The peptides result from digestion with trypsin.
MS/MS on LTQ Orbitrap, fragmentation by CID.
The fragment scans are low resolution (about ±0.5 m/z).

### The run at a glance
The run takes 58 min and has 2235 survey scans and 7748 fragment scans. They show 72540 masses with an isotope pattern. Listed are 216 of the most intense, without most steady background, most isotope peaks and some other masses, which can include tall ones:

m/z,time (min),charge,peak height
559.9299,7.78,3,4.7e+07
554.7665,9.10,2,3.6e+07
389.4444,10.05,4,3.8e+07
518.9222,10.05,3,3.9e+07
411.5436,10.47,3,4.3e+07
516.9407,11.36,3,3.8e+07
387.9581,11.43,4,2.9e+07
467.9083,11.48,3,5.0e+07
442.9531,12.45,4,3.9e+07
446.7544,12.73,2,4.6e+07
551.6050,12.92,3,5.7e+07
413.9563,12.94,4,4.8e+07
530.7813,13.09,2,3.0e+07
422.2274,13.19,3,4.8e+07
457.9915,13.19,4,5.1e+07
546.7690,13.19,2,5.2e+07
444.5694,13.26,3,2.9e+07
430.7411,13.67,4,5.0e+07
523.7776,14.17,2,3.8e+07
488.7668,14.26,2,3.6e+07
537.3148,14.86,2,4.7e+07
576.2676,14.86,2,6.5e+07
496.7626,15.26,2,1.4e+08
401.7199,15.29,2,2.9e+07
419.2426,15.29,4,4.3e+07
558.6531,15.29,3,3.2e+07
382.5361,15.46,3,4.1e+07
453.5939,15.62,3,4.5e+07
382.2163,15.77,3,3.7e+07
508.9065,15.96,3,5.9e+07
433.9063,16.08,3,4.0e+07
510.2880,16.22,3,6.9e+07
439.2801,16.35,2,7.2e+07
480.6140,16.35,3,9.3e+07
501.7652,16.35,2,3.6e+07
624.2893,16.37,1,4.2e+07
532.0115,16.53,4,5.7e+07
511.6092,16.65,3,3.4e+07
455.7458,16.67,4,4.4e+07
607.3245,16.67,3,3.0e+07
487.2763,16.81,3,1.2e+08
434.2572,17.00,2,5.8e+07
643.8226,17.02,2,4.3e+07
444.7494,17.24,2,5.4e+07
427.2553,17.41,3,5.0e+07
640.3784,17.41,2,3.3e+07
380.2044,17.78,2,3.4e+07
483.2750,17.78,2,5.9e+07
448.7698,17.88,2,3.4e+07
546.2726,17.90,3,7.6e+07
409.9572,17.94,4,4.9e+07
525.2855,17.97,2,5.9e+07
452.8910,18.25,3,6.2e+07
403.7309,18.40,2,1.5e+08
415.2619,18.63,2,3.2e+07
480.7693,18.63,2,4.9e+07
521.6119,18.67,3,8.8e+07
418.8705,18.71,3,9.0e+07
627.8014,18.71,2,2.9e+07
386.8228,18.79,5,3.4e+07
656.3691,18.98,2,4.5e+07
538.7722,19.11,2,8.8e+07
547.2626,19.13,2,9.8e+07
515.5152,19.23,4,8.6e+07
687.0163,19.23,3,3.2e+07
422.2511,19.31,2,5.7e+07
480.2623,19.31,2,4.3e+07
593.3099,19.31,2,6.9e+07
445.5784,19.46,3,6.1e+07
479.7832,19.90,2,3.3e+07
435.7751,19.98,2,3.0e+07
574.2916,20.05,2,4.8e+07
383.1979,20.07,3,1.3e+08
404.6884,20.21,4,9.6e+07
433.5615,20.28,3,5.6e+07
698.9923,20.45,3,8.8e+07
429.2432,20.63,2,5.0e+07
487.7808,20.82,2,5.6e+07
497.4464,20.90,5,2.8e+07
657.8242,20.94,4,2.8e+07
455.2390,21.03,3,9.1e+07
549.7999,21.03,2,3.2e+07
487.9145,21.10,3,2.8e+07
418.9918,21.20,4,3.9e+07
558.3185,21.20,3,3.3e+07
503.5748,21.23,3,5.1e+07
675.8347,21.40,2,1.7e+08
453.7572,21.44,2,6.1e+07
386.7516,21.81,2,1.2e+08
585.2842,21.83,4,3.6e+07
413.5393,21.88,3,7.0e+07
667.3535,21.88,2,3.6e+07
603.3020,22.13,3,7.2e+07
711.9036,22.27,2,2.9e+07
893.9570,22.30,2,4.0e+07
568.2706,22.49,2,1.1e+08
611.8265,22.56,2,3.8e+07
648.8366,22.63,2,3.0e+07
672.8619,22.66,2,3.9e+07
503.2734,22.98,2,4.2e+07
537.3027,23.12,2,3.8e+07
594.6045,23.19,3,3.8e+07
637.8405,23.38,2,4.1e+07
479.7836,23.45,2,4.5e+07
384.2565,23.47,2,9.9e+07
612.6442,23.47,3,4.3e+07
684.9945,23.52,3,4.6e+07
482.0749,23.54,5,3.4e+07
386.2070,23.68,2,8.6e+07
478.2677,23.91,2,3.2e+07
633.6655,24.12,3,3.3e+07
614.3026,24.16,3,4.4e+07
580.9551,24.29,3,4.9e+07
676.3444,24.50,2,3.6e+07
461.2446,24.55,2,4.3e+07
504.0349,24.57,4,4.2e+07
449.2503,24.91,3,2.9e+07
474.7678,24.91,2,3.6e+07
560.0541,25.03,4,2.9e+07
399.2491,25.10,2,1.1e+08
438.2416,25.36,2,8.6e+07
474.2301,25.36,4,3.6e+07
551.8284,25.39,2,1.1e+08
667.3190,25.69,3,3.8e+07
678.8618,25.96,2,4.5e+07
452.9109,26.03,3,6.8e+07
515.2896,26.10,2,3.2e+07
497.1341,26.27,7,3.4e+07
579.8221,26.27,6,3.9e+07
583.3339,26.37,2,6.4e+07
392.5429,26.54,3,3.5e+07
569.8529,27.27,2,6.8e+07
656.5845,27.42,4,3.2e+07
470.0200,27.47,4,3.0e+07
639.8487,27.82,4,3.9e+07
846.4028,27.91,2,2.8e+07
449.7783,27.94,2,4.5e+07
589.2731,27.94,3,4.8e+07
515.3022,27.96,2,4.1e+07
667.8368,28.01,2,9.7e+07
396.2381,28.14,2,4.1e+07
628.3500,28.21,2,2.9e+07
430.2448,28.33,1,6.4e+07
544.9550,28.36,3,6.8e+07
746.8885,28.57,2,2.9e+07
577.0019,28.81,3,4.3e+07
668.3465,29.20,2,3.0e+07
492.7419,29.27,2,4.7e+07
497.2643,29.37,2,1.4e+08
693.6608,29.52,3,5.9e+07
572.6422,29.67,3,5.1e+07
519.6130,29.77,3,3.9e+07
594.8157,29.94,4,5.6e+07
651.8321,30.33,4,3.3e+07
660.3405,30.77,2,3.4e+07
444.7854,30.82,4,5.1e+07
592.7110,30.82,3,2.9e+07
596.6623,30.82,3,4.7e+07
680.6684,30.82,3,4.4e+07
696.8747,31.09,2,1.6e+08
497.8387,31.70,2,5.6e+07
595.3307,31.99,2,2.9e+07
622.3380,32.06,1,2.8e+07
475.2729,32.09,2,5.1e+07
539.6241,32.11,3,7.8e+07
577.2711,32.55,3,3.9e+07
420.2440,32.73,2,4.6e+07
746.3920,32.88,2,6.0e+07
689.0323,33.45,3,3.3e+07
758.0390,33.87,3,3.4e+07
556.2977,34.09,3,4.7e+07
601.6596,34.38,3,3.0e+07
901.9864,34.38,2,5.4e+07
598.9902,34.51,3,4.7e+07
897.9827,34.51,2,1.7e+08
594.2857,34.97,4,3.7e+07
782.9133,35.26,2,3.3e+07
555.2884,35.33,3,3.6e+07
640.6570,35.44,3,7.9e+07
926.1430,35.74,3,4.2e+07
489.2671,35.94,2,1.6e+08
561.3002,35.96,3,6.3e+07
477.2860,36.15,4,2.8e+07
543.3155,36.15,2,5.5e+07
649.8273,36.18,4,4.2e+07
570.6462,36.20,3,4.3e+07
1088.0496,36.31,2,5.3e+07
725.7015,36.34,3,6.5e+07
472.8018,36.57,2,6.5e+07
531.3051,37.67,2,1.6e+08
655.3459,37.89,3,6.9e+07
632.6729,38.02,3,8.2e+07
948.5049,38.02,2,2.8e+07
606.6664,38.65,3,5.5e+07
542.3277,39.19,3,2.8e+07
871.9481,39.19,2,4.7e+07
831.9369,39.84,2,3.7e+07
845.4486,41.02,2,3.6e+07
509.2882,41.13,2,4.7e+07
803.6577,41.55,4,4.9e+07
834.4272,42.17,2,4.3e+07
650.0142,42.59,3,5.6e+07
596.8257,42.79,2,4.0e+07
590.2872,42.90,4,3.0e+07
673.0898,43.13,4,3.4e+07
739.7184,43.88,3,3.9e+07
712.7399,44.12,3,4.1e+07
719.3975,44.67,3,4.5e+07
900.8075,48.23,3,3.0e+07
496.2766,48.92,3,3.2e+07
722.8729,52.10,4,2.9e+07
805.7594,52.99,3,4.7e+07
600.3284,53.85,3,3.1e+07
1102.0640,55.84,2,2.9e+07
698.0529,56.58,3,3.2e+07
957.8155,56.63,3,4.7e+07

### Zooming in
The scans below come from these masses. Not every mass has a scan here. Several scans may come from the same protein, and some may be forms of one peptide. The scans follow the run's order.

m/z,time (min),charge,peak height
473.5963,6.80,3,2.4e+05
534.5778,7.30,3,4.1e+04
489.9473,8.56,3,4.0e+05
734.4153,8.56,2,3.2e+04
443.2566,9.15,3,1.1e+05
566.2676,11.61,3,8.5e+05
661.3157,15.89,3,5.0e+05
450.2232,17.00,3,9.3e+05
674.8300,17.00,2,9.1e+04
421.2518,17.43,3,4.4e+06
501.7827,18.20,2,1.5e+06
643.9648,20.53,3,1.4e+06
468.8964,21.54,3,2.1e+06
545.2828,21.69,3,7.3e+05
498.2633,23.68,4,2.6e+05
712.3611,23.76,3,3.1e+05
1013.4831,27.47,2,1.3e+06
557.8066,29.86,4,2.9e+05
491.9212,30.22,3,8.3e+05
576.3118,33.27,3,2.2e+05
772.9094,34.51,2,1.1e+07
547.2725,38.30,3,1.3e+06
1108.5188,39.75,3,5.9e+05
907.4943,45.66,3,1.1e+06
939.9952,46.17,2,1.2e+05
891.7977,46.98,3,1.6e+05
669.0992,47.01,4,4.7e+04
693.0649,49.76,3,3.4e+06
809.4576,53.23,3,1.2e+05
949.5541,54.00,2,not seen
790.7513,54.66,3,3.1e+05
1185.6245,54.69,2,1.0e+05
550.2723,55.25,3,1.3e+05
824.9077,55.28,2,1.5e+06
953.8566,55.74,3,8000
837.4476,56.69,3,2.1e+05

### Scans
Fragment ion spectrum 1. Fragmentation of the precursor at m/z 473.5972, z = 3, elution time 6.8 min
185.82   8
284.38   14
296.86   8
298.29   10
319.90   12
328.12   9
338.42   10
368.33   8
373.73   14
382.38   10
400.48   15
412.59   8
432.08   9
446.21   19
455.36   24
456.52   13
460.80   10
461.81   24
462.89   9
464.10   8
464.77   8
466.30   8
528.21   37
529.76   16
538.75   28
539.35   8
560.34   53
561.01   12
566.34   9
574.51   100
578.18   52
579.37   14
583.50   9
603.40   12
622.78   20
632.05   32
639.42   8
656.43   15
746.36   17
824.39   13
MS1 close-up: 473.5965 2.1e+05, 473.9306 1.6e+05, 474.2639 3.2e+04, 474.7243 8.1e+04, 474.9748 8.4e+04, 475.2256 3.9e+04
Marked peaks: none made
Assignment: not identified

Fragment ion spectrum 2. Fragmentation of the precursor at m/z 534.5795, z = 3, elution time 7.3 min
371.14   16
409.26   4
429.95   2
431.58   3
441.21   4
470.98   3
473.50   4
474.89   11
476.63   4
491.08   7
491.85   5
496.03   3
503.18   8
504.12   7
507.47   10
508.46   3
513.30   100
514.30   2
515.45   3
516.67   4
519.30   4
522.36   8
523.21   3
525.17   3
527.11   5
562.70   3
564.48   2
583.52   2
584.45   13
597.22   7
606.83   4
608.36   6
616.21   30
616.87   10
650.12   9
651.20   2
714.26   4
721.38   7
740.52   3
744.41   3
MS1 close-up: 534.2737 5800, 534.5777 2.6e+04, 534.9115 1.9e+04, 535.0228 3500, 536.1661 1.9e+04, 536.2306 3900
Marked peaks: y6 721.38; y8++ +M(+15.99)H 503.18; y10++ +PE 616.21; b3 +RVD 371.14; b5 +PE 597.22; b6 +M(+15.99) 744.41; y5 or b11++ 650.12
Assignment: RVDPEM(+15.99)HAQAM(+15.99)ER, probability 99%

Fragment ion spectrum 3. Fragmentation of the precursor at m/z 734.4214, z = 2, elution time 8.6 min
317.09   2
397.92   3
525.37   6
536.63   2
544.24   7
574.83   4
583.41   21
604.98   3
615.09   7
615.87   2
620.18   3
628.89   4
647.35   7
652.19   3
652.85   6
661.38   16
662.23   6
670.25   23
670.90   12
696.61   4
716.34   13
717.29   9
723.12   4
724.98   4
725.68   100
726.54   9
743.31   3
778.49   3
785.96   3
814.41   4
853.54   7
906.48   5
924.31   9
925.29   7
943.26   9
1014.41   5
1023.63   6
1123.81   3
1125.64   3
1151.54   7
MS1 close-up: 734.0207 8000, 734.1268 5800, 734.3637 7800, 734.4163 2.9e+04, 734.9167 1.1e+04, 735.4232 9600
Marked peaks: y3 +GLK 317.09; y5 +AH 525.37; y8 +KAE 853.54; y9 +A 924.31; y10 +V 1023.63; y14++ 670.25; b6 544.24; b7 +A 615.09; b8 +K 743.31; b9 +A 814.41; b10 +E 943.26; b11 +A 1014.41; b12 +H 1151.54; y9-H2O 906.48; b14++ or y14-H2O++ 661.38; p-H2O++ 725.68; y9 13C 925.29
Assignment: KGSATVAKAEAHGLK, probability 99%

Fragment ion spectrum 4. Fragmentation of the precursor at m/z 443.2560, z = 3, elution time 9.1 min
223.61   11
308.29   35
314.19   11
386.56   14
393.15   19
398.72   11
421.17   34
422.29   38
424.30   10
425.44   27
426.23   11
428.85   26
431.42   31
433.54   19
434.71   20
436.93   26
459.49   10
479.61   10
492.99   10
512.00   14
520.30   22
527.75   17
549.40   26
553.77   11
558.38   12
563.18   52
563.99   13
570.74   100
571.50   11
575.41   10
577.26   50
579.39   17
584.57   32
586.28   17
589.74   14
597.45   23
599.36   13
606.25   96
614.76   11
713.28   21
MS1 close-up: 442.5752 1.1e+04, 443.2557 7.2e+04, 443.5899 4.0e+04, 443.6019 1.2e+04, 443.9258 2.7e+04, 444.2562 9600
Marked peaks: y7++ 422.29; y11++ 614.76; b7 713.28; b8++ +K 421.17; b10++ +VN 527.75; b11++ +V 577.26
Assignment: VGGDREVKVNVR, probability 98%

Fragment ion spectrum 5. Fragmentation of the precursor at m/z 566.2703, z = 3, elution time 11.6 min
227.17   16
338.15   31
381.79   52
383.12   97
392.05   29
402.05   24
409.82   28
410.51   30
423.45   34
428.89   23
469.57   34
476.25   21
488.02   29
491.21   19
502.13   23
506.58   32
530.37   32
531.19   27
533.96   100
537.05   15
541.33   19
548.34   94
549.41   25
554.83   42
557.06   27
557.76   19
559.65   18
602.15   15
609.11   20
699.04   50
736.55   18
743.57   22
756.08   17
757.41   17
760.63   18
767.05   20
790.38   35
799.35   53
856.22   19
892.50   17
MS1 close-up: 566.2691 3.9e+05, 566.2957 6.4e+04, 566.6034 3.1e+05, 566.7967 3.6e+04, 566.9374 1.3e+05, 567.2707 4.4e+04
Marked peaks: y4 491.21; y5 +G 548.34; y14++ 756.08; b5 502.13; b7 +IK 743.57; b15-H2O++ 767.05; y5 13C 549.41
Assignment: DAGEEIKTM(+15.99)SAGSWAK, probability 70%

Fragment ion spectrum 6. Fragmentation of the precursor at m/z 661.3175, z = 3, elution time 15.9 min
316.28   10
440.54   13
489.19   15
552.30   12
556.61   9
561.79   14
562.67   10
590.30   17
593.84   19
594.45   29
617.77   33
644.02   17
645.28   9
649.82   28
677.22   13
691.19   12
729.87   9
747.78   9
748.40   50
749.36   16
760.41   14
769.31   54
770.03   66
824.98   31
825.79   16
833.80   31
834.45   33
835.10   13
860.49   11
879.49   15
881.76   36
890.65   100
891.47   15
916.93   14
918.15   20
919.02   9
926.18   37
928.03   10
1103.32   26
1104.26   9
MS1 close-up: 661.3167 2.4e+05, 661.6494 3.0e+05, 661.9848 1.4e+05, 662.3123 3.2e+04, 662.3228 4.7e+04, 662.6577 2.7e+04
Marked peaks: y8 879.49; y8++ 440.54; y10++ +NE 561.79; y12++ +DD 677.22; y15++ +EGK 833.80; y16++ +L 890.65; y17++ +A 926.18; y17+++ 617.77; b3 +MAL 316.28; b8 860.49; b10 +NE 1103.32; b10++ 552.30; y15-H2O++ 824.98; b12-H2O++ 645.28; b14-H2O++ or y14-H2O++ 760.41; y14++ or b14++ 769.31; b10 13C 1104.26
Assignment: MALEGKDDNEM(+15.99)GTT(+27.99)AVKK, probability 20%; alternatively MALEGKDDNEM(+15.99)GT(+27.99)TAVKK, probability 15%

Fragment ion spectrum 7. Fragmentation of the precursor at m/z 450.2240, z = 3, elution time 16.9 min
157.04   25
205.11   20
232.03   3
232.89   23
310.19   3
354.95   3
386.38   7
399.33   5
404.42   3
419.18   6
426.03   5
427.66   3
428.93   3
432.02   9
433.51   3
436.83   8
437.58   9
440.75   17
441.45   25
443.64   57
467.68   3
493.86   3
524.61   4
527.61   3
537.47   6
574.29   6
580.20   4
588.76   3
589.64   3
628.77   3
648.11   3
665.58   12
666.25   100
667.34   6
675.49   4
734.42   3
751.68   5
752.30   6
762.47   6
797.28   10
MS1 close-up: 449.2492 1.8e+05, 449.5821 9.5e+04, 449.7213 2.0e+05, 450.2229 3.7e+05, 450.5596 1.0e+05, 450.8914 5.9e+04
Marked peaks: y6 665.58; y7 +P 762.47; b3 +M(+15.99)RD 419.18; b7++ 386.38; b8++ +D 443.64; b6-H2O 666.25
Assignment: M(+15.99)RDPAPSDTSKK, probability 99%

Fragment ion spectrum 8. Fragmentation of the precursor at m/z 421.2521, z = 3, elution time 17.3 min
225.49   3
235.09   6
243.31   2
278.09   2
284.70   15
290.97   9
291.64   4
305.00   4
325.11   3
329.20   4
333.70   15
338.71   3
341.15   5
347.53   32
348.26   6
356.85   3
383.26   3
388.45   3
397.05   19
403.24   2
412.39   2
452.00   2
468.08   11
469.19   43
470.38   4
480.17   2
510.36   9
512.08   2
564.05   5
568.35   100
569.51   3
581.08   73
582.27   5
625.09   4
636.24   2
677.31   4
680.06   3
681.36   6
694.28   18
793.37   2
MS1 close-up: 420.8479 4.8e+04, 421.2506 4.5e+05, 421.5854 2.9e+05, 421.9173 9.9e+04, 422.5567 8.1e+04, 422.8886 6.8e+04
Marked peaks: none made
Assignment: no peptide assigned

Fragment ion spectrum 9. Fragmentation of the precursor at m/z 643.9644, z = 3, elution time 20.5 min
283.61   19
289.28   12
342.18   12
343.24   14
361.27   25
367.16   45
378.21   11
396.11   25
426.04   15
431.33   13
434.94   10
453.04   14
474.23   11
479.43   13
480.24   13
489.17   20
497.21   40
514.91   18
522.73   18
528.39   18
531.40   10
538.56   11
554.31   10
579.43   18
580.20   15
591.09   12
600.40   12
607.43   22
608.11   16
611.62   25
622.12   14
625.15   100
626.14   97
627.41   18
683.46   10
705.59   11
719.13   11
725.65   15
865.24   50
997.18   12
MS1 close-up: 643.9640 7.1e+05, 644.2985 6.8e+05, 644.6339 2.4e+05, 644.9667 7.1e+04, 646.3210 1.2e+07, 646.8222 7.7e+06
Marked peaks: none made
Assignment: unknown

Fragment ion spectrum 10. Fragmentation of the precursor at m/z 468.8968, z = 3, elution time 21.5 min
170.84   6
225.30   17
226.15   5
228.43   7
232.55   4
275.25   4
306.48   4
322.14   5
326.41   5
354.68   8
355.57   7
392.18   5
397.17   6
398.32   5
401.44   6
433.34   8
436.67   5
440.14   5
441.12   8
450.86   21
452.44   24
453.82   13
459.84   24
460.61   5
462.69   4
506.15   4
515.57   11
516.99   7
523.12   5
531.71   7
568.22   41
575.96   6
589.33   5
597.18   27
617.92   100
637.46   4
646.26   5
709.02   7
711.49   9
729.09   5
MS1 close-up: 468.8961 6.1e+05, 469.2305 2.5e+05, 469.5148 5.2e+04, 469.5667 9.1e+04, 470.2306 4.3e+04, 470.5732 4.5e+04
Marked peaks: y2 +QK 275.25; y8++ 459.84; y10++ +RC(+57.02) 617.92; y8-H2O++ 450.86
Assignment: AVRC(+57.02)MGQETPQK, probability 85%

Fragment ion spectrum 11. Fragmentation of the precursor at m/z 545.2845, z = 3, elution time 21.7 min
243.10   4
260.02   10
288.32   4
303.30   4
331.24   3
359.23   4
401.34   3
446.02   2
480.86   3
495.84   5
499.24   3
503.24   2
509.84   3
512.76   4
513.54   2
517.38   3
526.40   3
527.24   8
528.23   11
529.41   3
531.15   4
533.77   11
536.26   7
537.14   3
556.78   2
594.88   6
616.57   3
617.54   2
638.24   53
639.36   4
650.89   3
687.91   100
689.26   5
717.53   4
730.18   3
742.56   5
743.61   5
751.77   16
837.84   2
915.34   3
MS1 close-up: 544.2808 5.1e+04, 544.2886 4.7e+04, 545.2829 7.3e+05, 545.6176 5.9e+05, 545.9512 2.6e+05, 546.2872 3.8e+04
Marked peaks: y8++ 480.86; y10++ +VE 594.88; y11++ +S 638.24; y12++ +V 687.91; y13++ +Q 751.77; b2 +MQ 260.02; b3 +V 359.23; b2-NH3 243.10; b5-H2O 527.24; b5-NH3 528.23; b5-NH3 13C 529.41
Assignment: MQVSVENTTALERR, probability 99%

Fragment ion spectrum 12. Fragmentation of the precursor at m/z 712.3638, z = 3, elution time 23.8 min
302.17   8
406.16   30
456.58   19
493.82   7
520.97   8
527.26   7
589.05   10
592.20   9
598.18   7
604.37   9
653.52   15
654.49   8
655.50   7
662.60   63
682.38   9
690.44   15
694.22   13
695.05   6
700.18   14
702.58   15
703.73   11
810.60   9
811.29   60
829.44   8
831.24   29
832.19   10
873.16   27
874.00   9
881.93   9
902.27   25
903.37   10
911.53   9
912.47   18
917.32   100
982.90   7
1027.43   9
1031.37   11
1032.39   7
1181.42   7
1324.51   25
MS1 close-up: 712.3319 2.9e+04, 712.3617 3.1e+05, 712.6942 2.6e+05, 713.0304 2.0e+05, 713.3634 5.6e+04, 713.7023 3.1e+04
Marked peaks: y3 +PDA 302.17; y9 811.29; y9++ 406.16; y11 +SE 1027.43; b10++ 598.18; b11 +E 1324.51; b11++ 662.60; b16++ 881.93; b17++ +A 917.32; b5 or b10-H2O++ 589.05
Assignment: SKPLYIYENSEPAAKAAPDA, probability 90%

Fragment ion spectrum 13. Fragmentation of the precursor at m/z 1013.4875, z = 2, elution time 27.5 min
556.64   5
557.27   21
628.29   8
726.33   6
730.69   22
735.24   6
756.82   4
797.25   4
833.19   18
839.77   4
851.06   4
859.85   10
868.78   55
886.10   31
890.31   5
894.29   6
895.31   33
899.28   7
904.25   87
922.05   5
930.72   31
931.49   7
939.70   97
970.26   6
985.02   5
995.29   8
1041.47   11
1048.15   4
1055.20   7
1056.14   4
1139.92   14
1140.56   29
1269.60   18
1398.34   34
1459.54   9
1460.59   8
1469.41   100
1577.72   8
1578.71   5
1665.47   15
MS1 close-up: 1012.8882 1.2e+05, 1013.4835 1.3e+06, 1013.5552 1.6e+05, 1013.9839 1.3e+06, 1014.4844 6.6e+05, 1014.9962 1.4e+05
Marked peaks: none made
Assignment: unidentified

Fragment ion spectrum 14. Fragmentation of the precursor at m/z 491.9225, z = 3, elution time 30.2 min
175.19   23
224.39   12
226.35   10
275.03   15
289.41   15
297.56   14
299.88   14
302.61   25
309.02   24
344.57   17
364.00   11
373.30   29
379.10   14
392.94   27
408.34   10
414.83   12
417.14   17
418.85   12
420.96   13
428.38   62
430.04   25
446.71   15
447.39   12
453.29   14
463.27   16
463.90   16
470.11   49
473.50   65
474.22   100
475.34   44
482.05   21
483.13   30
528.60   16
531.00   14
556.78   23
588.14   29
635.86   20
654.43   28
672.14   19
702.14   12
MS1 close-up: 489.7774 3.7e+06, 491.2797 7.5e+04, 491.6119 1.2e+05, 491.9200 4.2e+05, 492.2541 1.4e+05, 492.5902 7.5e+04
Marked peaks: y1 +R 175.19; y8++ 474.22; y10++ +LD 588.14
Assignment: WILDNVEGSRER, probability 65%

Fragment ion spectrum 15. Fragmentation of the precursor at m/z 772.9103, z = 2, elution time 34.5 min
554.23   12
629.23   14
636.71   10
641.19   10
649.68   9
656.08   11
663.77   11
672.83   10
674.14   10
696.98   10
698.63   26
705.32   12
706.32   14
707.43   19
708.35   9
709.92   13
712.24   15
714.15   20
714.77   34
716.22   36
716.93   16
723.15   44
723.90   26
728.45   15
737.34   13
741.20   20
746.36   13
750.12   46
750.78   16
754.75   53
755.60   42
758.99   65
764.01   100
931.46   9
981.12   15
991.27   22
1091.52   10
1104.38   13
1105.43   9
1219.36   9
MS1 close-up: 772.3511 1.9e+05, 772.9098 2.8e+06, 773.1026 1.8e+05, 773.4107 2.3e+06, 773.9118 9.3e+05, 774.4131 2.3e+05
Marked peaks: b6 554.23; y6-H2O 746.36; p-H2O++ 764.01
Assignment: QAPADANLTFEVLR, probability 35%

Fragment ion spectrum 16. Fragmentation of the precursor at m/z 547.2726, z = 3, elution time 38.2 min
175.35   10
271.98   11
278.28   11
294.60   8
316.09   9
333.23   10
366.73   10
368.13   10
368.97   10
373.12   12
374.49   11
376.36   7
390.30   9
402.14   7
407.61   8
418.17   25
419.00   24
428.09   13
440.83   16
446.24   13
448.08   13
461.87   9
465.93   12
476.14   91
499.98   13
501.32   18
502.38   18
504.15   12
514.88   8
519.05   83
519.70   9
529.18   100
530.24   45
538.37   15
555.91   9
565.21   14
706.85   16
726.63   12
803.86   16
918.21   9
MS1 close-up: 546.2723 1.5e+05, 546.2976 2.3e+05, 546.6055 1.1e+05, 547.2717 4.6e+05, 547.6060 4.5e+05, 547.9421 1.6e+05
Marked peaks: none made
Assignment: none found

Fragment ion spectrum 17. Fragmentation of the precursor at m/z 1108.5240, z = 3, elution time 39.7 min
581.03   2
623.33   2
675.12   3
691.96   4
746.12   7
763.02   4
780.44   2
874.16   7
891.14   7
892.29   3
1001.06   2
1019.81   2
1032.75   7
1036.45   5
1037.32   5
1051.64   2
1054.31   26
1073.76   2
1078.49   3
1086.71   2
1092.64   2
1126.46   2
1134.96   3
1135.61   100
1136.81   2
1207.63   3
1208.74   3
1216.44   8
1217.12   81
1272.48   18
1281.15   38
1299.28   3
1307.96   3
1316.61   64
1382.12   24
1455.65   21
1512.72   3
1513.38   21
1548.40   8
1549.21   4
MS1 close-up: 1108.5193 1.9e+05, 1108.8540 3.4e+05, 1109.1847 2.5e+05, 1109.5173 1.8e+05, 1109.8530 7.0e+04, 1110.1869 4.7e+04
Marked peaks: y27++ 1548.40; b12 1455.65; b17++ 1037.32; b21++ 1216.44; b22++ +E 1281.15; b22-NH3++ or b22-H2O++ 1272.48
Assignment: EVVYGM(+15.99)PYADWKAQYQQEASAEQQAAFAK, probability 60%

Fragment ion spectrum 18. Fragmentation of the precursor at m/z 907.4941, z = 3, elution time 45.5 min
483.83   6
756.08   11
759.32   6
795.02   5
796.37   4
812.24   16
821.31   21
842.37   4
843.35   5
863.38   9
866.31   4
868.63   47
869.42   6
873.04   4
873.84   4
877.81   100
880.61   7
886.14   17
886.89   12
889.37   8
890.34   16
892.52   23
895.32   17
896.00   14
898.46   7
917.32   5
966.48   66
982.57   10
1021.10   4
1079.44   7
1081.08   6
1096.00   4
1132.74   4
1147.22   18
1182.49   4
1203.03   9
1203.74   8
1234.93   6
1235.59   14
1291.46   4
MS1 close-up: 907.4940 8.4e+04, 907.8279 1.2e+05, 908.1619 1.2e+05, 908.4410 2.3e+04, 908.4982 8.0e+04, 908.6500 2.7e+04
Marked peaks: y13++ 756.08; y15++ +ML 877.81; b10 966.48; b16++ 821.31; b16-H2O++ or y14++ 812.24
Assignment: LGIDGGVIQIMLIETSTQYLIDTAR, probability 60%

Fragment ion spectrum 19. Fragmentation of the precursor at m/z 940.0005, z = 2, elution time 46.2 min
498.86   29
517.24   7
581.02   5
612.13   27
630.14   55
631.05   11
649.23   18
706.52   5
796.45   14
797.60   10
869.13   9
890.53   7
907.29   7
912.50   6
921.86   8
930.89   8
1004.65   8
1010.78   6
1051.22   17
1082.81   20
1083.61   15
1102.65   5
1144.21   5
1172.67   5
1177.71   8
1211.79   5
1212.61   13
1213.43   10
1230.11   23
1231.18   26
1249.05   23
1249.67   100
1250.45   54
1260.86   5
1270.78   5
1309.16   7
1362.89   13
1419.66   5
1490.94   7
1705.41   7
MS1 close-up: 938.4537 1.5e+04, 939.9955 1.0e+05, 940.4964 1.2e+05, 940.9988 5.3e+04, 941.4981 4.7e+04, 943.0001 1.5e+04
Marked peaks: none made
Assignment: no reliable match

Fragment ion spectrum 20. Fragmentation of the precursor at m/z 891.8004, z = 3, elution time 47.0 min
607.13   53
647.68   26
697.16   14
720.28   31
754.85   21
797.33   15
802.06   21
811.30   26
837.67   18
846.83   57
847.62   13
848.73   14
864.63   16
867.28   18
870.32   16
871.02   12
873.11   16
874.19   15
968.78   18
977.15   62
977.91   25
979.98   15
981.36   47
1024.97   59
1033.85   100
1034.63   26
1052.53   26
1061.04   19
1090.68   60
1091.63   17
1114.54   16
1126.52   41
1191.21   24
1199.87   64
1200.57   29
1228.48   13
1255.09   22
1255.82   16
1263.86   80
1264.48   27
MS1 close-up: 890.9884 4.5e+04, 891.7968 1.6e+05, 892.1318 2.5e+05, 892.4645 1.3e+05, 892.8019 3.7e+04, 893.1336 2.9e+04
Marked peaks: y6 607.13; y7 +L 720.28; y8 +F 867.28; y9 +N 981.36; y10 +A 1052.53; b12++ 647.68; b13++ +V 697.16; b14++ +D 754.85; b15++ +L 811.30; b16++ +A 846.83; b18++ +NF 977.15; b19++ +L 1033.85; b21++ +NA 1126.52; b22++ +M(+15.99) 1199.87; b23++ +G 1228.48; b24++ +A 1263.86; b19-H2O++ 1024.97; b22-H2O++ 1191.21; b24-H2O++ 1255.09
Assignment: SVLQNAAREPEVVDLANFLNAM(+15.99)GAK, probability 99%

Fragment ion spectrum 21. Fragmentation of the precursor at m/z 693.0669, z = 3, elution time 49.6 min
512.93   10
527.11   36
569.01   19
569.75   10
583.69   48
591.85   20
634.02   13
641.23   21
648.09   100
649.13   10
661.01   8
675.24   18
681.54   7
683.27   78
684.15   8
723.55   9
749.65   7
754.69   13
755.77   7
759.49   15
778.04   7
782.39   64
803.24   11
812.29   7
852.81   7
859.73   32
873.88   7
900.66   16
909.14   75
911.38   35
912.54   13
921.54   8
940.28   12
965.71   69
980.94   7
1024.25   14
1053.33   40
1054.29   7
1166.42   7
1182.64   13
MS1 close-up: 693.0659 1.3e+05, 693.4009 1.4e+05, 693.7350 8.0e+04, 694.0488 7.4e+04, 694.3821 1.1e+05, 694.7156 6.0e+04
Marked peaks: y7 782.39; y11 1166.42; y11++ 583.69; y12++ +D 641.23; y14++ +LL 754.69; b9 911.38; b12 +GVD 1182.64; b12++ 591.85; b13++ +I 648.09; b16++ +VPL 803.24; b19++ +TPQ 965.71; y6 or b7 683.27; b9 13C 912.54
Assignment: VDGGKILLDGVDIVPLTPQK, probability 75%

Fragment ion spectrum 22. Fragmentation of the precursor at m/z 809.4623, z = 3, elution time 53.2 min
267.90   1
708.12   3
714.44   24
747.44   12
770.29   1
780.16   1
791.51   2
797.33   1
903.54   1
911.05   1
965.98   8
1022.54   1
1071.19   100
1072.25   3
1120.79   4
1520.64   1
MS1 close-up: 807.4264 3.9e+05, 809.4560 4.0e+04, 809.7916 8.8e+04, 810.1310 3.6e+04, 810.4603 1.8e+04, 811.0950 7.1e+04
Marked peaks: none made
Assignment: no peptide assigned

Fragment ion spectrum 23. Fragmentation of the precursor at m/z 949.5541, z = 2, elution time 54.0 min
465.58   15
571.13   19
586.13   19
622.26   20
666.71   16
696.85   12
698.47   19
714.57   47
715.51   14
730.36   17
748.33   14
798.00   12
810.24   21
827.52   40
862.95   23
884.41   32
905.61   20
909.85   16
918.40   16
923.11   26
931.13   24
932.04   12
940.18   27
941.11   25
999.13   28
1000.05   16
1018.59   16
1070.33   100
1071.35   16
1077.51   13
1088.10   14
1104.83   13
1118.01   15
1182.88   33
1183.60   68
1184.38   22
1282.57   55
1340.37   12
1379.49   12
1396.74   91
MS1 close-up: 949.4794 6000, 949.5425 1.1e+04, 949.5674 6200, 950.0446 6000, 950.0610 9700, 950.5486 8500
Marked peaks: y6 586.13; y7 +K 714.57; y9 +AV 884.41; y11 +AD 1070.33; y12 +L 1183.60; y13 +V 1282.57; y14 +N 1396.74; y15++ +V 748.33; y7 13C 715.51; y11 13C 1071.35
Assignment: MLVGVNVLADAVKATLGPK at M+2, probability 85%; alternatively MLVGVN(+0.98)VLADAVKATLGPK at M+1, probability 15%

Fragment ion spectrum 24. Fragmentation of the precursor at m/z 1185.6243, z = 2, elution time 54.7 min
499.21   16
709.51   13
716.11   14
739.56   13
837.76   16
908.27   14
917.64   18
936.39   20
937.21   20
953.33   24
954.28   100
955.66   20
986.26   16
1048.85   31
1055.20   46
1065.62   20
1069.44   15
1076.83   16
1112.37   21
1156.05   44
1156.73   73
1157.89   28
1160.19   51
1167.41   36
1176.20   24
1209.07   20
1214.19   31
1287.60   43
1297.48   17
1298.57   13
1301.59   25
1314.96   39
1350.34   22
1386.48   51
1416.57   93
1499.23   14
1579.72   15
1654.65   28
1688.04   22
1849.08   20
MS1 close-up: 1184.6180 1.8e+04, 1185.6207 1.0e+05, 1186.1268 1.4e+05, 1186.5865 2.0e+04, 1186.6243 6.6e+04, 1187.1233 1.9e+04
Marked peaks: y10 1055.20; y11 +T 1156.73; y12 +M 1287.60; y13 +E 1416.57; y19++ 986.26; b5 499.21; b10 954.28; b12 +EM 1214.19; b13-H2O 1297.48; b10-H2O or y18++ 936.39; y11 13C 1157.89; b13-H2O 13C 1298.57
Assignment: NGDIVALDGVEMTPATVLATLNR, probability 90%

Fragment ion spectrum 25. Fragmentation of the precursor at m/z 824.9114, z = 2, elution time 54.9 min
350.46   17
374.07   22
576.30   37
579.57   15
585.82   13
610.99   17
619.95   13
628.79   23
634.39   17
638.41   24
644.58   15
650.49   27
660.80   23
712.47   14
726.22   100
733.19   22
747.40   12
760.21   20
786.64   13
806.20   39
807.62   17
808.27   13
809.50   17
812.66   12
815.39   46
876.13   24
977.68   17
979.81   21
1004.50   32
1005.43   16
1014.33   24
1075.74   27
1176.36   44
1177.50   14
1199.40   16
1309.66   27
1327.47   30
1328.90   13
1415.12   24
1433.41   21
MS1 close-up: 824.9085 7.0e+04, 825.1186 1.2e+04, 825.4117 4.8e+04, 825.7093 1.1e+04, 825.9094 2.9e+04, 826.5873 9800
Marked peaks: y5 644.58; y10++ 650.49
Assignment: M(+15.99)SDNRQWAREAIR, probability 90%

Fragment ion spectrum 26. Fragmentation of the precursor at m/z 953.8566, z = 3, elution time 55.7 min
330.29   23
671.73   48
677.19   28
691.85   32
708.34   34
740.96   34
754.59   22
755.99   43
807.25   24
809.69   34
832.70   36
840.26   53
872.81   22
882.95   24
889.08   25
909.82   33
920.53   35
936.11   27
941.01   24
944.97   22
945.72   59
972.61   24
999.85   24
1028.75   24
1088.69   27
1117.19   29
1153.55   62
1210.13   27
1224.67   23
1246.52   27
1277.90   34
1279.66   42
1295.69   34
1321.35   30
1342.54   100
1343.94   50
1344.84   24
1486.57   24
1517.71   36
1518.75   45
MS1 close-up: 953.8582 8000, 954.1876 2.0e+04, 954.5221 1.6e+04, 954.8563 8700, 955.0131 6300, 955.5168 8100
Marked peaks: b8 754.59; b25-H2O++ 1117.19
Assignment: VLSGAGLRGQVAGQTALSTVGQAGAGLTYR, probability 50%

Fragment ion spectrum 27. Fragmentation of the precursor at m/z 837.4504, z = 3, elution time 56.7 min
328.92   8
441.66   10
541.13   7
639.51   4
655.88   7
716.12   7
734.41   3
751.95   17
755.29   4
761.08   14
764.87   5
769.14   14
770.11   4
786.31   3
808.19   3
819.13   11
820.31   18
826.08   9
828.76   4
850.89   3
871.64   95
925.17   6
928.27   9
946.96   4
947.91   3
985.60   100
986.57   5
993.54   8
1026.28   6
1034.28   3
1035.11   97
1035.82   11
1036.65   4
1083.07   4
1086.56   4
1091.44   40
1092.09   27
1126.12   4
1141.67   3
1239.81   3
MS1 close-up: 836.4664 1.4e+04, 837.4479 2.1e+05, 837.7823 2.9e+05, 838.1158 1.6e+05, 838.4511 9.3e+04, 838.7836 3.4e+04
Marked peaks: y16++ 871.64; y17++ +L 928.27; y18++ +D 985.60; y19++ +V 1035.11; y20++ +I 1091.44; y21+++ +V 761.08; b3 +DNV 328.92; b5 +IV 541.13; b7 +DL 769.14; b8 +G 826.08; b8-H2O 808.19; b7 13C 770.11
Assignment: DNVIVDLGNNAEALLAREDIISR, probability 90%

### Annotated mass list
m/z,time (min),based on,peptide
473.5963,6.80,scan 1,unassigned
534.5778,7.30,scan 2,RVDPEM(+15.99)HAQAM(+15.99)ER
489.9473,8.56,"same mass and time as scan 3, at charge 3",KGSATVAKAEAHGLK
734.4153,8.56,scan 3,KGSATVAKAEAHGLK
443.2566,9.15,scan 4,VGGDREVKVNVR
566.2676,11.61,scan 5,DAGEEIKTM(+15.99)SAGSWAK (uncertain)
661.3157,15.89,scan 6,MALEGKDDNEM(+15.99)GTT(+27.99)AVKK (only a guess)
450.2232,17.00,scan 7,M(+15.99)RDPAPSDTSKK
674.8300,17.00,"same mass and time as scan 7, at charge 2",M(+15.99)RDPAPSDTSKK
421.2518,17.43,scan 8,unassigned
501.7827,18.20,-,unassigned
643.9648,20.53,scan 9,unassigned
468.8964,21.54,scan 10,AVRC(+57.02)MGQETPQK
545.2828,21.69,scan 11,MQVSVENTTALERR
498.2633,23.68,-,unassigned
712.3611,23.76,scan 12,SKPLYIYENSEPAAKAAPDA
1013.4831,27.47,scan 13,unassigned
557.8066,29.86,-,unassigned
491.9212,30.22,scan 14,WILDNVEGSRER (uncertain)
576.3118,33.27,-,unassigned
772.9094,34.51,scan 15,QAPADANLTFEVLR (only a guess)
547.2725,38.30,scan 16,unassigned
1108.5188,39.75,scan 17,EVVYGM(+15.99)PYADWKAQYQQEASAEQQAAFAK (uncertain)
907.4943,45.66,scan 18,LGIDGGVIQIMLIETSTQYLIDTAR (uncertain)
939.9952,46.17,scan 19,unassigned
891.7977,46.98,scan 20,SVLQNAAREPEVVDLANFLNAM(+15.99)GAK
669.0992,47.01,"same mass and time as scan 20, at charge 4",SVLQNAAREPEVVDLANFLNAM(+15.99)GAK
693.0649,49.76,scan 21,VDGGKILLDGVDIVPLTPQK (uncertain)
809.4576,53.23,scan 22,unassigned
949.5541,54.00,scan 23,MLVGVNVLADAVKATLGPK at M+2
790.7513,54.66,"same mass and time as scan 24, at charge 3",NGDIVALDGVEMTPATVLATLNR
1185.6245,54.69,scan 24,NGDIVALDGVEMTPATVLATLNR
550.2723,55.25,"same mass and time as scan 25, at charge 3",M(+15.99)SDNRQWAREAIR
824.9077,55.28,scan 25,M(+15.99)SDNRQWAREAIR
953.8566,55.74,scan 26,VLSGAGLRGQVAGQTALSTVGQAGAGLTYR (uncertain)
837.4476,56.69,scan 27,DNVIVDLGNNAEALLAREDIISR